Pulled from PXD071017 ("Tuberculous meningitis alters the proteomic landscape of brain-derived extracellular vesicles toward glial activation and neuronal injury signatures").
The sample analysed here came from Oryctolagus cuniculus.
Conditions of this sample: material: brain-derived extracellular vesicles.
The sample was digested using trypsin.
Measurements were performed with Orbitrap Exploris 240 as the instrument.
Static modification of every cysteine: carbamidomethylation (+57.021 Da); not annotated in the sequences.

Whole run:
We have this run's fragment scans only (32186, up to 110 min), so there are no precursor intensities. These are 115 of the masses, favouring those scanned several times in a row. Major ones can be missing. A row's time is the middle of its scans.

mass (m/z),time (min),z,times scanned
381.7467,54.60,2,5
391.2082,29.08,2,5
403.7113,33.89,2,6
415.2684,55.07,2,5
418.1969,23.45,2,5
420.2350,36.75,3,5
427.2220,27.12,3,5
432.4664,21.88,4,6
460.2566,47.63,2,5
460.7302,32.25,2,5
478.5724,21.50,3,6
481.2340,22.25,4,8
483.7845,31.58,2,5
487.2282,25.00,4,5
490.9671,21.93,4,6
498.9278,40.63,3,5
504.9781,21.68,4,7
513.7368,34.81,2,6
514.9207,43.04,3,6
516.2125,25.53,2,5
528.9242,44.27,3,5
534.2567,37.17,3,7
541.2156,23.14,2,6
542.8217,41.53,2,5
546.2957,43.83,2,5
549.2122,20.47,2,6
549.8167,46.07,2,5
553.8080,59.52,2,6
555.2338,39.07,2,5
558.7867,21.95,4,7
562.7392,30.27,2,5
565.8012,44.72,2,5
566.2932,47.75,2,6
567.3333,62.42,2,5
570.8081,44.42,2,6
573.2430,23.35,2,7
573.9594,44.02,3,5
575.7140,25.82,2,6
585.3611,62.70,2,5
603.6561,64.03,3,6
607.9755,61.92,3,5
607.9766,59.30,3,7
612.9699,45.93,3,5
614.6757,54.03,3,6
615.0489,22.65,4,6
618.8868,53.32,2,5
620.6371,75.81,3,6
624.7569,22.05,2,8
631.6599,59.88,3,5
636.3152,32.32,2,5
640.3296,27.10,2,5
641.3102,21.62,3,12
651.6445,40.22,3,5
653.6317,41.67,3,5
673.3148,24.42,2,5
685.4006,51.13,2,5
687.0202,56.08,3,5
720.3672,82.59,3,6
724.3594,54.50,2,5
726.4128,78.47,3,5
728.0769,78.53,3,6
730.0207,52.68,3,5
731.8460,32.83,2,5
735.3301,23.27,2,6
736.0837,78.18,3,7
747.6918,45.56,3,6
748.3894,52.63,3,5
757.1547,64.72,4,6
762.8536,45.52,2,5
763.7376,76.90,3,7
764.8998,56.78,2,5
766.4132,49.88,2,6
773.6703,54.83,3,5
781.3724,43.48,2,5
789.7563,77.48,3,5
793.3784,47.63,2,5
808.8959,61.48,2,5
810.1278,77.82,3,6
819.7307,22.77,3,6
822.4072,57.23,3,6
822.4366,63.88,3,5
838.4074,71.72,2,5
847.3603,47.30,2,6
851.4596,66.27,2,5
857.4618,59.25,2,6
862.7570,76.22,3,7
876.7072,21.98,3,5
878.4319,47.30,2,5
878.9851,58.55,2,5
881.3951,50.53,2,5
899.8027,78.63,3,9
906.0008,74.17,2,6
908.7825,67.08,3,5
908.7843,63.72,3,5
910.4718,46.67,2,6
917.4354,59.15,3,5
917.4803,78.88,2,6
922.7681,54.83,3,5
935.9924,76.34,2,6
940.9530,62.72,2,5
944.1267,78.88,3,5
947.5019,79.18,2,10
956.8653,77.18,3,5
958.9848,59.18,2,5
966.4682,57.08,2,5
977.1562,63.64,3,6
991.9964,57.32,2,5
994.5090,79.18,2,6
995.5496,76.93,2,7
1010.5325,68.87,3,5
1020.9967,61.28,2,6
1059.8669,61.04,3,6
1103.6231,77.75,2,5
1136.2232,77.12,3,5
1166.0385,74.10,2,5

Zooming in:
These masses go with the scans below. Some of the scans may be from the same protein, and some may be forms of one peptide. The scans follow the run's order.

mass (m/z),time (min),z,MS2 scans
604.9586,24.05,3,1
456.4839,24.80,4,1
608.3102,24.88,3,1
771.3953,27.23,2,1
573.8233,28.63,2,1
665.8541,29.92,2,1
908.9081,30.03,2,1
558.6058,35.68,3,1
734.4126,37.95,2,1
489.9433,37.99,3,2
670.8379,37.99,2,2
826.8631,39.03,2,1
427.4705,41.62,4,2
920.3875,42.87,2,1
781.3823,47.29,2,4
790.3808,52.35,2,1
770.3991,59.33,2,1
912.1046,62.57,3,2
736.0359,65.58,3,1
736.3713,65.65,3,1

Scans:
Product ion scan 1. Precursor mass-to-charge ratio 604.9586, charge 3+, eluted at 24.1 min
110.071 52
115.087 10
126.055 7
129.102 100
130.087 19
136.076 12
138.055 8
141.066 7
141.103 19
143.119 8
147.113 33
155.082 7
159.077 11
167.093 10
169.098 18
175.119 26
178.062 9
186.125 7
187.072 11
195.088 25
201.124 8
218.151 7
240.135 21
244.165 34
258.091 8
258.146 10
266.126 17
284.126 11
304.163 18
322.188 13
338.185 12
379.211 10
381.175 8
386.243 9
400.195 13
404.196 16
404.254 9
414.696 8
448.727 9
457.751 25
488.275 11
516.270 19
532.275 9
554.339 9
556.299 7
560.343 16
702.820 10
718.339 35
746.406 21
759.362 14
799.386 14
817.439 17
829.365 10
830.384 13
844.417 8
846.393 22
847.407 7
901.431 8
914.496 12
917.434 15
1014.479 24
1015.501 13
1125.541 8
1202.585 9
What it could be:
1) GHALHPGEPAQGEVEER [99%]
Ions assigned:
imm H: 110.071
a2: 167.093
y1: 175.119
b2: 195.088
b3: 266.126
int. PGE: 284.126
y2: 304.163
int. HAL: 322.188
b4: 379.211
int. PGEP: 381.175
b8++: 400.195
y7-H2O++: 414.696
b9++: 448.727
a5: 488.275
b5: 516.270
y4: 532.275
y6: 718.339
b8: 799.386
y7-NH3: 829.365
y7: 846.393
y8: 917.434
y9: 1014.479

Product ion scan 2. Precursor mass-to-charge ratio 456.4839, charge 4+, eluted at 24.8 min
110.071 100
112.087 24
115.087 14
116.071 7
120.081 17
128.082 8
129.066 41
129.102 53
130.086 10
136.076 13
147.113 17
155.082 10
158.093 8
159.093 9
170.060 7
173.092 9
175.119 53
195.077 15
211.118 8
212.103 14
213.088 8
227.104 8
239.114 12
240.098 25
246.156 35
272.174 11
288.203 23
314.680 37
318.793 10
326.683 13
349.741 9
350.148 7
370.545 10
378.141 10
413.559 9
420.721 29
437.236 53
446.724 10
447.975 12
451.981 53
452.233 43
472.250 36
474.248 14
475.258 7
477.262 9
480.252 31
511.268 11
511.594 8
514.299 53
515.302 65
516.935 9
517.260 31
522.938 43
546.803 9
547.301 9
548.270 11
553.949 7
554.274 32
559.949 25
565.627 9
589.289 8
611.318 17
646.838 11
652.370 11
What it could be:
1) QQQEAERLPDRPEAR [99%]
Ions assigned:
imm R-NH3: 112.087
y1-NH3: 158.093
y1: 175.119
int. PD: 213.088
int. PE: 227.104
b2-H2O: 239.114
b2-NH3: 240.098
y2: 246.156
y5++: 314.680
y9+++: 370.545
y10+++: 413.559
y7++: 420.721
y11+++: 437.236
parent-H2O++++: 451.981
parent-NH3++++: 452.233
y4: 472.250
y8++: 477.262
y12+++: 480.252
y13+++: 522.938
y9-NH3++: 546.803
y9-NH3++ M+1: 547.301
y14+++: 565.627
b10-H2O++: 589.289
y11-NH3++: 646.838

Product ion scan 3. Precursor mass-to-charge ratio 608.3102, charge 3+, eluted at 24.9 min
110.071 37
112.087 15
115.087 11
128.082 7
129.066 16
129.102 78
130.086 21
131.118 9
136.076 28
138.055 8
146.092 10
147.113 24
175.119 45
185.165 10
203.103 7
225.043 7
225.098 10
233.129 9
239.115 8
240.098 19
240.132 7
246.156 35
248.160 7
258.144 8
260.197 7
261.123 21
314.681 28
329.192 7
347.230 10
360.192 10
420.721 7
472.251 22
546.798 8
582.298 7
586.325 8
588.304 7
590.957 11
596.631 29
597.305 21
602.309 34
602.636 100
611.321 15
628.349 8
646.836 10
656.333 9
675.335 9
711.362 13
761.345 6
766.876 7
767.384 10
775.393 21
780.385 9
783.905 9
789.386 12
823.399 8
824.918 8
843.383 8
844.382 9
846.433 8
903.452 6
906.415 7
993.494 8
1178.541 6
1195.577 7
The same neutral mass as scan 2, at another charge and at about the same time. The peaks in common include scan 2's y1, y2, y4, y5++ and y7++.
What it could be:
1) QQQEAERLPDRPEAR [90%]
Ions assigned:
imm R-NH3: 112.087
y1: 175.119
b2-H2O: 239.115
b2-NH3: 240.098
y2: 246.156
y5++: 314.681
y7++: 420.721
y4: 472.251
y9-NH3++: 546.798
parent-H2O+++: 602.309
parent-NH3+++: 602.636
y5-NH3: 611.321
y5: 628.349
y11-NH3++: 646.836
y12-NH3++: 711.362
y13-NH3++: 775.393
b13-H2O++: 780.385
y13++: 783.905
b13++: 789.386
y7-NH3: 823.399
b14++: 824.918
b10-NH3: 1178.541
b10: 1195.577

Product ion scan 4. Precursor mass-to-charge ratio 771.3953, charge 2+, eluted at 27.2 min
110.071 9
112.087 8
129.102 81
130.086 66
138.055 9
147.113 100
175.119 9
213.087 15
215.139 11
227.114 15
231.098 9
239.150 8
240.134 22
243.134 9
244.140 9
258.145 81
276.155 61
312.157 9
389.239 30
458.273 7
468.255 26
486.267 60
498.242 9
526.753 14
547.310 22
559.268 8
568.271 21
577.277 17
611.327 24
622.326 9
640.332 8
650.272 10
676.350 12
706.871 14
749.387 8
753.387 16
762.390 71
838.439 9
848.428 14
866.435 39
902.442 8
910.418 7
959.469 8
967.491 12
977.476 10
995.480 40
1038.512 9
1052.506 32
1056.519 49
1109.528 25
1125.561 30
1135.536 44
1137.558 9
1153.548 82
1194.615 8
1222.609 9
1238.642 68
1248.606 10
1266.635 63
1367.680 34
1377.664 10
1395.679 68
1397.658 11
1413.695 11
What it could be:
1) ETVRPGPEEGTLEK [99%]
Ions assigned:
imm R-NH3: 112.087
y1-H2O: 129.102
y1-NH3: 130.086
y1: 147.113
b2-H2O: 213.087
int. TL: 215.139
b2: 231.098
int. LE: 243.134
y2-H2O: 258.145
y2: 276.155
b3-H2O: 312.157
y3: 389.239
a4: 458.273
b4-H2O: 468.255
b4: 486.267
b9++: 498.242
b10++: 526.753
y5: 547.310
b11-H2O++: 568.271
b11++: 577.277
b6-H2O: 622.326
y6: 676.350
y13++: 706.871
parent-H2O++: 762.390
a8: 838.439
b8-H2O: 848.428
b8: 866.435
y8: 902.442
y9: 959.469
b9-H2O: 977.476
b9: 995.480
y10-H2O: 1038.512
b10: 1052.506
y10: 1056.519
a11: 1125.561
b11-H2O: 1135.536
b11: 1153.548
y11-H2O: 1194.615
a12: 1238.642
b12-H2O: 1248.606
b12: 1266.635
a13: 1367.680
b13-H2O: 1377.664
b13: 1395.679

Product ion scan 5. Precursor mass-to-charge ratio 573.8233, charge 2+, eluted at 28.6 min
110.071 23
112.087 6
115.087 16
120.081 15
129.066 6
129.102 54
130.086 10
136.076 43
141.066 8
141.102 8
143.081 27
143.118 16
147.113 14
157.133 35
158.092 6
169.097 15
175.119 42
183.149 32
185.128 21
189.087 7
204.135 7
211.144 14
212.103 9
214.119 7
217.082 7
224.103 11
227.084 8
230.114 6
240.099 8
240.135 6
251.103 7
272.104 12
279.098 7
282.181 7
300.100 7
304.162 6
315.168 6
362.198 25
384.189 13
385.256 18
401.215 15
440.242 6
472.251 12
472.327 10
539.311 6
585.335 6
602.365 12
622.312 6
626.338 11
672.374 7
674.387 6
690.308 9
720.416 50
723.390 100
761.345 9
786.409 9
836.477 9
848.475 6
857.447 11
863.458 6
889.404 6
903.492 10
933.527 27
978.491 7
What it could be:
1) AAAPLPSVAGHR [99%]
Ions assigned:
imm H: 110.071
imm R-NH3: 112.087
a2: 115.087
b2: 143.081
y1-NH3: 158.092
y1: 175.119
b3: 214.119
int. AAP: 240.135
int. APL: 282.181
int. SVAG: 315.168
y7++: 362.198
y5: 539.311
y6: 626.338
y7: 723.390
y8: 836.477
y9: 933.527

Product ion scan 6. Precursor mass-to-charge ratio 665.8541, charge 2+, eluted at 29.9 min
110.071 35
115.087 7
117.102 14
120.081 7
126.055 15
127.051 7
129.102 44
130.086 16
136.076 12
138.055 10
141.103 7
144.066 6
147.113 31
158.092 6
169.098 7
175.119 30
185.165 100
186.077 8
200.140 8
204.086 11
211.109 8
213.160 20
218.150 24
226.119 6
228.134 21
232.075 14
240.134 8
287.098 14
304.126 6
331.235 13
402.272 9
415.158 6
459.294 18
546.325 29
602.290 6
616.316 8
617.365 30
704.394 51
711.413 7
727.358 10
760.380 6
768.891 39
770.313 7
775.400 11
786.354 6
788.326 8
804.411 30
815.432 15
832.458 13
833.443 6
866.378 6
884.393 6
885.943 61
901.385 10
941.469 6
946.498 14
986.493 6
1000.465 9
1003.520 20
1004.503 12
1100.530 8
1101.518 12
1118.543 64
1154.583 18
What it could be:
1) VLN(+0.98)GNQSASGALAK [95%]
Ions assigned:
y1-H2O: 129.102
y1-NH3: 130.086
y1: 147.113
a2: 185.165
y2-H2O: 200.140
b2: 213.160
y2: 218.150
int. N(+0.98)GN: 287.098
y3: 331.235
y4: 402.272
int. N(+0.98)GNQ: 415.158
y5: 459.294
y6: 546.325
y13++: 616.316
y7: 617.365
y8: 704.394
y9-NH3: 815.432
y9: 832.458
y10: 946.498
y11-NH3: 986.493
b11: 1000.465
y11: 1003.520
y12-H2O: 1100.530
y12-NH3: 1101.518
y12: 1118.543

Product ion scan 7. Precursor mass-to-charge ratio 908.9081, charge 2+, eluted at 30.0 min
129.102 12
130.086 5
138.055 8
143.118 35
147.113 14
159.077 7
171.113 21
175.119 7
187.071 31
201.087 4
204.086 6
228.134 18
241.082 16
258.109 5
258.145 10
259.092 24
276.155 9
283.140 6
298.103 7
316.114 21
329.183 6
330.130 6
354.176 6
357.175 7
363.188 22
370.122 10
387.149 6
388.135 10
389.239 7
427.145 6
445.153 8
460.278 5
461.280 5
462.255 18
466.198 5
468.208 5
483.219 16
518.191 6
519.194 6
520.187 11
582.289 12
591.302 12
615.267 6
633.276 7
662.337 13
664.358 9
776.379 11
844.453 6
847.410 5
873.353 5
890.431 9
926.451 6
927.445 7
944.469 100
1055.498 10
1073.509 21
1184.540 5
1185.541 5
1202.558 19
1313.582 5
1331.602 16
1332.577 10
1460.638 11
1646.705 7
What it could be:
1) AVGEEEEEPANAEVSEK [99%]
Ions assigned:
y1-H2O: 129.102
y1-NH3: 130.086
a2: 143.118
y1: 147.113
int. GE-CO: 159.077
b2: 171.113
int. GE: 187.071
int. AE: 201.087
b3: 228.134
int. EE-H2O: 241.082
y2-H2O: 258.145
int. EE: 259.092
y2: 276.155
int. PAN: 283.140
int. GEE-H2O: 298.103
int. GEE: 316.114
a4: 329.183
int. PANA: 354.176
b4: 357.175
y3: 363.188
int. EEE-H2O: 370.122
int. EEE: 388.135
int. GEEE: 445.153
y4: 462.255
b5-H2O: 468.208
int. PANAE: 483.219
int. PANAEV: 582.289
y5: 591.302
b6: 615.267
y6: 662.337
y7: 776.379
y8: 847.410
b8: 873.353
y9-H2O: 926.451
y9-NH3: 927.445
y9: 944.469
y10-H2O: 1055.498
y10: 1073.509
y11-H2O: 1184.540
y11-NH3: 1185.541
y11: 1202.558
y12-H2O: 1313.582
y12: 1331.602
y13: 1460.638
y15: 1646.705

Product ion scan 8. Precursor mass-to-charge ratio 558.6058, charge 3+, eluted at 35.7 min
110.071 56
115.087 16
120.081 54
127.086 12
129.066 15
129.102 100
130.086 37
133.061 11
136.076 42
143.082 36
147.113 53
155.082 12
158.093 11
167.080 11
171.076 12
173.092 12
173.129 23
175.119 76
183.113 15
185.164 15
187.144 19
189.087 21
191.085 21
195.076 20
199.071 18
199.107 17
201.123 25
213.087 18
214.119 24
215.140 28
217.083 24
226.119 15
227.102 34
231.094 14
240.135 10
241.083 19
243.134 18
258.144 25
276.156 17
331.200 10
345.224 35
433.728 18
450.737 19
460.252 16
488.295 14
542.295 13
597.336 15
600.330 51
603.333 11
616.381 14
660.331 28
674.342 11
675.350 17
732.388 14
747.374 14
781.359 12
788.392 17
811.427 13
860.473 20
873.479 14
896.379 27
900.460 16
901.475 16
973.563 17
What it could be:
1) EESEPELKEDVIEK [99%]
Ions assigned:
y1-H2O: 129.102
y1-NH3: 130.086
y1: 147.113
a2: 231.094
b2-H2O: 241.083
y2-H2O: 258.144
y2: 276.156
y10++: 600.330
y5: 603.333
y7: 860.473
y8: 973.563

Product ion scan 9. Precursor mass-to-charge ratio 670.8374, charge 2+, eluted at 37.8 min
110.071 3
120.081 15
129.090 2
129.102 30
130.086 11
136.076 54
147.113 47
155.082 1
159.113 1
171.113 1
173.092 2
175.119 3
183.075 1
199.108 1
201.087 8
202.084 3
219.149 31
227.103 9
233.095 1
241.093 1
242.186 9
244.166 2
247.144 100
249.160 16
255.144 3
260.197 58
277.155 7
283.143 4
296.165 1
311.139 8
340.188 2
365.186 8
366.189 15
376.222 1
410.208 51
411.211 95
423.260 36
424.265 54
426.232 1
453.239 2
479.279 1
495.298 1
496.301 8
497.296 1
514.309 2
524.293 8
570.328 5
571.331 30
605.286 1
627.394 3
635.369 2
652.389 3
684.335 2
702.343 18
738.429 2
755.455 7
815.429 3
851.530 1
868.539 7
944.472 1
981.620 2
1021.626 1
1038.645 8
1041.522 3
What it could be:
1) EAVPEIPGEQGSK [90%]
Ions assigned:
y1-H2O: 129.102
y1-NH3: 130.086
y1: 147.113
a2: 173.092
b2-H2O: 183.075
b2: 201.087
y6: 605.286
y7-H2O: 684.335
y7: 702.343
y8: 815.429
y9: 944.472
y10: 1041.522

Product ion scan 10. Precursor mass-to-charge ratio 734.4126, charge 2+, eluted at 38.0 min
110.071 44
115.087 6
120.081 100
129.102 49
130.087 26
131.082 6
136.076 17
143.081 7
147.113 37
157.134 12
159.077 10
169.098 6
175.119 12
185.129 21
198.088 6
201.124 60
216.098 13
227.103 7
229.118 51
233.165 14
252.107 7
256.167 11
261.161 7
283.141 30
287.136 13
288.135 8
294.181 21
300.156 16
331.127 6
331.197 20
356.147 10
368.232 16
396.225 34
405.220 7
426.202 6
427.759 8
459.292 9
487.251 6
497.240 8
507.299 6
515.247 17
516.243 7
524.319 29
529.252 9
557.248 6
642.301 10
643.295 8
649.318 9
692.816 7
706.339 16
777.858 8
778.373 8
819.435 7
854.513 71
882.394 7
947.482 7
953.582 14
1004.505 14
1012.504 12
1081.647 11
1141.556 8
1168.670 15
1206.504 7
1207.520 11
What it could be:
1) DLASGAVPANLKPSK [99%]
Ions assigned:
y1-H2O: 129.102
y1-NH3: 130.087
y1: 147.113
int. ASG-H2O: 198.088
a2: 201.124
int. ASG: 216.098
b2: 229.118
int. PAN: 283.141
int. ASGA: 287.136
b3: 300.156
y3: 331.197
int. PANL: 396.225
b5-H2O: 426.202
y8++: 427.759
y4: 459.292
a6: 487.251
b6-H2O: 497.240
b6: 515.247
int. PANLK: 524.319
y8: 854.513
y9: 953.582
y11: 1081.647
y12: 1168.670

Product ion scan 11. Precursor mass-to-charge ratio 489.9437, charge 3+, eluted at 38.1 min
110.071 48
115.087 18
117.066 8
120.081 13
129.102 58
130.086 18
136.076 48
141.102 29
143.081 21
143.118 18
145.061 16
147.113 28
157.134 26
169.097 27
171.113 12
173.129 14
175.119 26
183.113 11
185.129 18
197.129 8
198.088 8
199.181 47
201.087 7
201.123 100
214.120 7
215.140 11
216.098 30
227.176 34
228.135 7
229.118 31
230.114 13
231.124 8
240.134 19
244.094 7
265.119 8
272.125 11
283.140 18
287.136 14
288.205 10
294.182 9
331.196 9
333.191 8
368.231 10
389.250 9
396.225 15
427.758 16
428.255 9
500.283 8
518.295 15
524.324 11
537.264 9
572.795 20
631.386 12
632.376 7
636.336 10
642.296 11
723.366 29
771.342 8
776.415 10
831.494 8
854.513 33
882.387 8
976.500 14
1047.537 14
Same neutral mass as scan 10, at another charge and at about the same time. Recurring here: scan 10's b2, y1, y3, y8 and y8++.
What it could be:
1) DLASGAVPANLKPSK [90%]
Ions assigned:
y1-H2O: 129.102
y1-NH3: 130.086
y1: 147.113
int. ASG-H2O: 198.088
a2: 201.123
int. ASG: 216.098
int. GAV: 228.135
b2: 229.118
int. PAN: 283.140
int. ASGA: 287.136
y3: 331.196
int. PANL: 396.225
y8++: 427.758
y8: 854.513

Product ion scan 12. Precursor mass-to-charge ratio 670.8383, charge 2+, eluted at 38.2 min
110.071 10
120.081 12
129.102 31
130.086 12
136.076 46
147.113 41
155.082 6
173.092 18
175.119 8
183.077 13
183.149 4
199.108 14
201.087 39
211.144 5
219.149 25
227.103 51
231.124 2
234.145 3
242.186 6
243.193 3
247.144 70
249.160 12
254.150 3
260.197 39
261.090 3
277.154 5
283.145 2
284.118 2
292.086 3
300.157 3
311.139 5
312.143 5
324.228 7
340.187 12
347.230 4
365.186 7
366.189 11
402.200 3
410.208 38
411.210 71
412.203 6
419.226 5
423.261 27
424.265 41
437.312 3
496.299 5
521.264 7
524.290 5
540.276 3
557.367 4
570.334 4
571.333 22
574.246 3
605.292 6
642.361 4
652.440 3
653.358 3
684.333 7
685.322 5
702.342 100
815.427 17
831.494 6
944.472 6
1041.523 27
The same precursor as scan 9 and at about the same time. The peaks in common include that scan's b2, y1, y6, y7, y8, y9 and y10.
What it could be:
1) EAVPEIPGEQGSK [99%]
Ions assigned:
y1-H2O: 129.102
y1-NH3: 130.086
y1: 147.113
a2: 173.092
b2-H2O: 183.077
b2: 201.087
y2: 234.145
b3: 300.157
int. PEI: 340.187
y4-NH3: 402.200
y4: 419.226
y10++: 521.264
y6: 605.292
y7-H2O: 684.333
y7-NH3: 685.322
y7: 702.342
y8: 815.427
y9: 944.472
y10: 1041.523

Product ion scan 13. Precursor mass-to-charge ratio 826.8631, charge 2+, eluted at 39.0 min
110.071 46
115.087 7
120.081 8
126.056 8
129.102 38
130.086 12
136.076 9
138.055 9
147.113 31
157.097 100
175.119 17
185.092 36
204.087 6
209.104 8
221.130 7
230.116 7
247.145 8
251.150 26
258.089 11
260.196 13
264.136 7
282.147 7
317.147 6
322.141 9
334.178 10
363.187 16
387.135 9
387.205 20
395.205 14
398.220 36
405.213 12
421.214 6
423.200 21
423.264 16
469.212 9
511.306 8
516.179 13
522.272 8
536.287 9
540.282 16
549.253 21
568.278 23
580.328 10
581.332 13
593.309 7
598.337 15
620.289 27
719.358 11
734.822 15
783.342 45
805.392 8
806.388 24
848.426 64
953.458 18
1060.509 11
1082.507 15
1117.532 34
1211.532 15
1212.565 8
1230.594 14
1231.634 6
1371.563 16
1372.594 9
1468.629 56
What it could be:
1) SPPCEEFSVAGESEK [99%]
Ions assigned:
imm F: 120.081
y1-H2O: 129.102
y1-NH3: 130.086
y1: 147.113
a2: 157.097
b2: 185.092
int. PC: 258.089
b3-H2O: 264.136
b3: 282.147
int. FSV: 334.178
y3: 363.187
int. PCE: 387.135
int. FSVA: 405.213
int. PCEE: 516.179
y5: 549.253
y6: 620.289
y7: 719.358
y13++: 734.822
y14++: 783.342
y8: 806.388
y9: 953.458
y10: 1082.507
y11: 1211.532
y12: 1371.563
y13: 1468.629

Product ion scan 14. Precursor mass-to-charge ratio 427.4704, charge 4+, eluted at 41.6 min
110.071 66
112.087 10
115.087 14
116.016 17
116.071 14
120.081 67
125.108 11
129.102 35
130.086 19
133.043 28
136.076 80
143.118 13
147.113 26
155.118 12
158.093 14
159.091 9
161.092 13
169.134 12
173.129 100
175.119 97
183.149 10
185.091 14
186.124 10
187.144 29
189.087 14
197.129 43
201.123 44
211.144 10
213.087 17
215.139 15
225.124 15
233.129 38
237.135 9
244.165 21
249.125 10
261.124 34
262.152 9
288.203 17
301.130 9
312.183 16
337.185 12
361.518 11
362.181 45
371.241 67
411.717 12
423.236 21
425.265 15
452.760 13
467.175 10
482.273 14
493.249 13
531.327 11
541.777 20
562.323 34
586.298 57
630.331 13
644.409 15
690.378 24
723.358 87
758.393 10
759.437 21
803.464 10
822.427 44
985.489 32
What it could be:
1) SIEEACLTLQHLHR [99%]
Ions assigned:
imm H: 110.071
imm R-NH3: 112.087
imm C(cam): 133.043
y1-NH3: 158.093
a2: 173.129
y1: 175.119
b2: 201.123
y2: 312.183
y5-NH3++: 337.185
y3: 425.265
y7++: 452.760
y4: 562.323
y5: 690.378
y6: 803.464
Probable second peptide in the scan: LSPYVHYTFR (3+), giving y3 423.236, y4 586.298, y5 723.358, y6 822.427, y7 985.489

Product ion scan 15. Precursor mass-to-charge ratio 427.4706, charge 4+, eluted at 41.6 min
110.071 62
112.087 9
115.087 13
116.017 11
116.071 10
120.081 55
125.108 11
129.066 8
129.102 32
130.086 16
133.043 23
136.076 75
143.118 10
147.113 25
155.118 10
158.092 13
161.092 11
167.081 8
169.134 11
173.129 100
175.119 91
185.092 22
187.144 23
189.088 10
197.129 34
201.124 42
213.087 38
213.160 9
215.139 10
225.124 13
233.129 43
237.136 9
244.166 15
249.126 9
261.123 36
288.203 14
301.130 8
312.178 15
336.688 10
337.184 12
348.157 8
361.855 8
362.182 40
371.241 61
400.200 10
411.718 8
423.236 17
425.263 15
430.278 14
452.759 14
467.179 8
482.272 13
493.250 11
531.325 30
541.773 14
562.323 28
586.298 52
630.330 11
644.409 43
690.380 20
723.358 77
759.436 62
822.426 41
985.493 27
Same precursor as scan 14 and at about the same time. Shared peaks include that scan's b2, y1, y2, y3, y4, y5 and y7++.
What it could be:
1) SIEEACLTLQHLHR [99%]
Ions assigned:
imm H: 110.071
imm R-NH3: 112.087
imm C(cam): 133.043
y1-NH3: 158.092
a2: 173.129
y1: 175.119
b2: 201.124
y2: 312.178
y5-NH3++: 337.184
y3: 425.263
y7++: 452.759
y4: 562.323
y5: 690.380
Probable second peptide in the scan: LSPYVHYTFR (3+), giving y3 423.236, y4 586.298, y5 723.358, y6 822.426, y7 985.493

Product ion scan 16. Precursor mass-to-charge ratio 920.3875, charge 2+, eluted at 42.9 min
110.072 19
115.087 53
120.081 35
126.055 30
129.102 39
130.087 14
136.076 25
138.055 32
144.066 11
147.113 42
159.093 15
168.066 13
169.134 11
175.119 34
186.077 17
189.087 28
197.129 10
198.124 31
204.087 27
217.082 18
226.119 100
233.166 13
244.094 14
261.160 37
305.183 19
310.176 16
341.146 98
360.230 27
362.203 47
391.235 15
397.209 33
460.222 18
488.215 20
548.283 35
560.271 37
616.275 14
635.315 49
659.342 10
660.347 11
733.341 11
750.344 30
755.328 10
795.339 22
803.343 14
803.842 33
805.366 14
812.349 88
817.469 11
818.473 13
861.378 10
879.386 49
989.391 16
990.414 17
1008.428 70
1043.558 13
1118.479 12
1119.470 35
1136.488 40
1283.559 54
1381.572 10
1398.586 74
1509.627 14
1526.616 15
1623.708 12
What it could be:
1) SEPQDFQEEDSWGGTK [99%]
Ions assigned:
imm F: 120.081
y1-H2O: 129.102
y1-NH3: 130.087
y1: 147.113
imm W: 159.093
a2: 189.087
int. PQ-CO: 198.124
b2: 217.082
int. PQ: 226.119
int. QD: 244.094
y3: 305.183
int. PQD: 341.146
y4: 362.203
int. PQDF: 488.215
y5: 548.283
int. PQDFQ: 616.275
y6: 635.315
y7: 750.344
y14-H2O++: 803.343
y14-NH3++: 803.842
y14++: 812.349
y8-H2O: 861.378
y8: 879.386
y9-H2O: 990.414
y9: 1008.428
y10-H2O: 1118.479
y10-NH3: 1119.470
y10: 1136.488
y11: 1283.559
y12: 1398.586
y13-NH3: 1509.627
y14: 1623.708

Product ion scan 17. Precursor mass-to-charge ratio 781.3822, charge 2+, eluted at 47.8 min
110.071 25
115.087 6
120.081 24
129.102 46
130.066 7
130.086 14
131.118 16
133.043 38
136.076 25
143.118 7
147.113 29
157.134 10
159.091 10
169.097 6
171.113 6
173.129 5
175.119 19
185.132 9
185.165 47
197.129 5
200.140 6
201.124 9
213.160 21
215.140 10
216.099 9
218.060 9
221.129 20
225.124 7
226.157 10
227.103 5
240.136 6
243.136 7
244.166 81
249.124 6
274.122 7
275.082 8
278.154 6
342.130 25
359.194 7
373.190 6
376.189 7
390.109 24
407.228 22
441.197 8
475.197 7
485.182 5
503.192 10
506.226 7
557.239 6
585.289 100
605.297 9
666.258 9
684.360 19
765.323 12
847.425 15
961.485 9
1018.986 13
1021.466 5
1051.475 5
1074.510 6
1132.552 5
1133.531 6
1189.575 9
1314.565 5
What it could be:
1) VLCGGDLYVPEDPK [99%]
Ions assigned:
y1-H2O: 129.102
y1-NH3: 130.086
imm C(cam): 133.043
imm Y: 136.076
y1: 147.113
a2: 185.165
int. VP: 197.129
b2: 213.160
int. CG: 218.060
y2-H2O: 226.157
int. PE: 227.103
y2: 244.166
int. LC: 274.122
int. CGG: 275.082
int. PED: 342.130
y3: 359.194
b3: 373.190
int. CGGD: 390.109
int. VPED: 441.197
y5: 585.289
y6: 684.360
y7: 847.425
y10: 1132.552
y11: 1189.575

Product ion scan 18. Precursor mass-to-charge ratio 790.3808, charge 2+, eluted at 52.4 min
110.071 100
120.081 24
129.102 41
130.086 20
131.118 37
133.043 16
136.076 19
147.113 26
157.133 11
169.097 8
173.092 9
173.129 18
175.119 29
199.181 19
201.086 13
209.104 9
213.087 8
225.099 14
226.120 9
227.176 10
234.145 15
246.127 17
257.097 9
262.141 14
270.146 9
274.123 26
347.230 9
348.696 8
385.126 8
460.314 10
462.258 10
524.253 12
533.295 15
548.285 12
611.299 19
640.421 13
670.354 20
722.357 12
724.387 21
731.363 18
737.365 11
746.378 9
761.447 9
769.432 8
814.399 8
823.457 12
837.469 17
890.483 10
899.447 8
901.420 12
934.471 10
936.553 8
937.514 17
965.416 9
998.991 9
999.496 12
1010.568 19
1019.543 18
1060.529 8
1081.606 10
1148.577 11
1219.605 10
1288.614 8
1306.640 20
What it could be:
1) LCSAEEETAELLSK [99%]
Ions assigned:
y1-H2O: 129.102
y1-NH3: 130.086
imm C(cam): 133.043
y1: 147.113
y2: 234.145
a2: 246.127
b2: 274.123
y3: 347.230
y4: 460.314
y7: 761.447
y8: 890.483
y9: 1019.543
y10: 1148.577
y11: 1219.605
y12-H2O: 1288.614
y12: 1306.640

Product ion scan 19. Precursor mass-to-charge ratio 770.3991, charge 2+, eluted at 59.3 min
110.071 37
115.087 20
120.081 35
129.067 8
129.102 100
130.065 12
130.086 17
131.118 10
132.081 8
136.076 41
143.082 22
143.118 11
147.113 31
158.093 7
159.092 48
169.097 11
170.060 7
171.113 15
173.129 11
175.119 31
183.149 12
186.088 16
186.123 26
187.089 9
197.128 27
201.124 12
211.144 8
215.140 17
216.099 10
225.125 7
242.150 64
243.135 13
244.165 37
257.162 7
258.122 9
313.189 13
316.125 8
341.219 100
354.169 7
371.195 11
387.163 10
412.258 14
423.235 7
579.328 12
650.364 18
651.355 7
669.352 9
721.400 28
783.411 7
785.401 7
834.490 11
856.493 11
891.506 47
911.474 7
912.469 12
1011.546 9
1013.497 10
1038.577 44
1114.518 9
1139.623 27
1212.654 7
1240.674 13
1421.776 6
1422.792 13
What it could be:
1) ANNTTFGLAAGVFTR [99%]
Ions assigned:
imm F: 120.081
a2: 158.093
y1: 175.119
b2: 186.088
y3: 423.235
y5: 579.328
y6: 650.364
y13-NH3++: 669.352
y7: 721.400
y8: 834.490
y9: 891.506
y10: 1038.577
y11: 1139.623
y12: 1240.674
Probable second peptide in the scan: AAVAWEAGKPLSIEEIEVAPPK (3+), giving b2 143.082, y1 147.113, b3 242.150, y2 244.165, b4 313.189, y3 341.219, y4 412.258

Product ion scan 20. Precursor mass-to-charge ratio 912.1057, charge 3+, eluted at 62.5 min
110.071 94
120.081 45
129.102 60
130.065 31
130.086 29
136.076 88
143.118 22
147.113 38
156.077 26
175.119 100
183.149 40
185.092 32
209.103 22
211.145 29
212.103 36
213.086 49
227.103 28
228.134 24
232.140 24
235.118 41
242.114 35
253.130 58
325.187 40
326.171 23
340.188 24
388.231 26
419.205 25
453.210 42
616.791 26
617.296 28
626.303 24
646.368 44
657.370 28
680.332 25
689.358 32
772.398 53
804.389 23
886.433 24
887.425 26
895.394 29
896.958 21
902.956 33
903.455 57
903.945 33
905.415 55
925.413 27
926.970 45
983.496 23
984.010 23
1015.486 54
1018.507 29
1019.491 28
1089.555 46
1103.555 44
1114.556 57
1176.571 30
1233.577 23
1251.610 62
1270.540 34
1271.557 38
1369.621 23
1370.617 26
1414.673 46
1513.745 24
What it could be:
1) NPDTEPDLPELVYHVENPGATGVDR [99%]
Ions assigned:
imm H: 110.071
imm Y: 136.076
y1: 175.119
b2: 212.103
int. PDL: 326.171
int. LPE: 340.188
y12-H2O++: 617.296
y12++: 626.303
y8: 772.398
y9: 886.433
y17++: 926.970
y18++: 983.496
y10: 1015.486
y20++: 1089.555
y11: 1114.556
y12-H2O: 1233.577
y12: 1251.610
y13: 1414.673
y14: 1513.745

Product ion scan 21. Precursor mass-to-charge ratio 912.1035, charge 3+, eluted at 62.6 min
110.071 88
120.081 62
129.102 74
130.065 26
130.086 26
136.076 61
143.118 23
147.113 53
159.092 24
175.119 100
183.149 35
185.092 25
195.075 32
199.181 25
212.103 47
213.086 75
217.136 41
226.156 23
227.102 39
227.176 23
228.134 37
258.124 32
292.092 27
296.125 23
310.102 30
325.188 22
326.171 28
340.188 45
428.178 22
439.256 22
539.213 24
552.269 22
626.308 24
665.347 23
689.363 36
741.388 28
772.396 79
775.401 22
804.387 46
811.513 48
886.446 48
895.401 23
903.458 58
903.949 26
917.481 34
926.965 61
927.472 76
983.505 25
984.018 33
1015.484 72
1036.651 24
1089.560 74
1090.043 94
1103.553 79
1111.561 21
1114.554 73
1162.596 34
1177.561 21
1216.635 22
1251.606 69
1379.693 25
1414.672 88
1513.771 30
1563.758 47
Same precursor as scan 20 and at about the same time. Recurring here: that scan's y9, y10, y11, y12, y12++, y13, y17++ and y18++.
What it could be:
1) NPDTEPDLPELVYHVENPGATGVDR [99%]
Ions assigned:
imm H: 110.071
imm Y: 136.076
y1: 175.119
b2-NH3: 195.075
b2: 212.103
b3-NH3: 310.102
int. PDL: 326.171
int. LPE: 340.188
b4: 428.178
int. PELV: 439.256
b5-H2O: 539.213
int. PDLPE: 552.269
y12++: 626.308
int. PDLPEL: 665.347
y8: 772.396
y9: 886.446
y17++: 926.965
y17++ M+1: 927.472
y18++: 983.505
y10: 1015.484
y11: 1114.554
y12: 1251.606
y13: 1414.672

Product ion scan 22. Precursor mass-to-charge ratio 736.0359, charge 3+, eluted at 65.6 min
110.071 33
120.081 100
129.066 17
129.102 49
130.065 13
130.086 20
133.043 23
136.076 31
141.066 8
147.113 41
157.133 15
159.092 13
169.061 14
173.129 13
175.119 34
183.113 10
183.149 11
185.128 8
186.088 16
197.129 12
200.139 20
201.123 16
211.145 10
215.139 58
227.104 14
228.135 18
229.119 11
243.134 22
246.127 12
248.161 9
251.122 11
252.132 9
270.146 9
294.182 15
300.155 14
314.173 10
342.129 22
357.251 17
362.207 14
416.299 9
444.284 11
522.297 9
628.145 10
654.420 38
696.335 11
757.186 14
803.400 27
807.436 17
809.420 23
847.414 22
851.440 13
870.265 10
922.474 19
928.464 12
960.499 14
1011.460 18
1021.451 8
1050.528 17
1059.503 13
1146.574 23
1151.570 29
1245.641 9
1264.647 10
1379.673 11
What it could be:
1) ELALSSPEDLTQDFEDLKR [99%]
Ions assigned:
imm F: 120.081
y1: 175.119
y3-NH3++: 200.139
a2: 215.139
b2: 243.134
b3: 314.173
int. PED: 342.129
y3: 416.299
y13++: 803.400
y6: 807.436
b8-H2O: 809.420
y7: 922.474
y8: 1050.528
y9: 1151.570
y10: 1264.647
y11: 1379.673
Probable second peptide in the scan: NIVWIAECIAQR (2+), giving b2 228.135, y7 847.414, y8 960.499, y9 1146.574, y10 1245.641

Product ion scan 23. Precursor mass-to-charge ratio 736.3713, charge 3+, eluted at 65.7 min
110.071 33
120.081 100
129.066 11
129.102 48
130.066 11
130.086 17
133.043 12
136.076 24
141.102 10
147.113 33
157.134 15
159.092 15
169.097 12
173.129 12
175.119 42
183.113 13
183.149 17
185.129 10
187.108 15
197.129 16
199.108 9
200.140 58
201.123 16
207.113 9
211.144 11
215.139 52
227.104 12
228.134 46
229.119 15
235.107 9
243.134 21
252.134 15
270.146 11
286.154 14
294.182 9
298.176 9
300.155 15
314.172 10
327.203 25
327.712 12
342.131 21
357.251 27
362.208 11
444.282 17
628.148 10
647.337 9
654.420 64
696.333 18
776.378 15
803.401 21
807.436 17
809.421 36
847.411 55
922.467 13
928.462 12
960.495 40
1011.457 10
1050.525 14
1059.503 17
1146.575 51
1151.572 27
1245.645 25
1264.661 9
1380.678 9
What it could be:
1) ELALSSPEDLTQDFEDLKR isolated at M+1 [99%]
Ions assigned:
imm F: 120.081
y1: 175.119
y3-NH3++: 200.140
a2: 215.139
b2: 243.134
b3: 314.172
int. PED: 342.131
y13++: 803.401
y6: 807.436
y7: 922.467
y8: 1050.525
y9: 1151.572
y10: 1264.661

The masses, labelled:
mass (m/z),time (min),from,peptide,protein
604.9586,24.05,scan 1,GHALHPGEPAQGEVEER,MAP1A
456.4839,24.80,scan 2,QQQEAERLPDRPEAR,MAP1A
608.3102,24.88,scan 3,QQQEAERLPDRPEAR,MAP1A
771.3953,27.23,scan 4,ETVRPGPEEGTLEK,MAP1A
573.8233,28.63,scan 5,AAAPLPSVAGHR,MAP1A
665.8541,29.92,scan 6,VLN(+0.98)GNQSASGALAK,INPP1
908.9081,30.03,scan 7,AVGEEEEEPANAEVSEK,MAP1A
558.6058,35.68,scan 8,EESEPELKEDVIEK,MAP1A
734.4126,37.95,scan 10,DLASGAVPANLKPSK,MAP1A
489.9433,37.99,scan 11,DLASGAVPANLKPSK,MAP1A
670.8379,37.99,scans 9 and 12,EAVPEIPGEQGSK,MAP1A
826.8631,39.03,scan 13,SPPCEEFSVAGESEK,MAP1A
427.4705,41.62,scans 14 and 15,SIEEACLTLQHLHR,MAP1A
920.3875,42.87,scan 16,SEPQDFQEEDSWGGTK,MAP1A
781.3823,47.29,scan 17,VLCGGDLYVPEDPK,4-trimethylaminobutyraldehyde dehydrogenase (A0A5F9CLN2)
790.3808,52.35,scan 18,LCSAEEETAELLSK,INPP1
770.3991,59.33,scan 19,ANNTTFGLAAGVFTR,4-trimethylaminobutyraldehyde dehydrogenase (A0A5F9CLN2)
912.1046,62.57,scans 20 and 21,NPDTEPDLPELVYHVENPGATGVDR,INPP1
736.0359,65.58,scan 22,ELALSSPEDLTQDFEDLKR,MAP1A
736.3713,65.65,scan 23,ELALSSPEDLTQDFEDLKR isolated at M+1,MAP1A

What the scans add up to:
- Scans 1, 2, 3, 4, 5, 7, 8, 9, 10, 11, 12, 13, 14, 15, 16, 22 and 23: 12 peptides of Microtubule associated protein 1A (MAP1A, G1SNP7). These scans cover residues 155-168, 298-312, 502-532, 585-597, 618-646, 900-914, 928-944, 958-974, 1010-1025 and 1038-1051 of its 2793 residues.
- Scans 6, 18, 20 and 21: 3 peptides of Inositol polyphosphate 1-phosphatase (INPP1, G1SCE2). These scans cover residues 96-123 and 340-364 of its 398 residues.
- Scans 17 and 19: 2 peptides of 4-trimethylaminobutyraldehyde dehydrogenase (A0A5F9CLN2). These scans cover residues 333-346 and 392-406 of its 474 residues.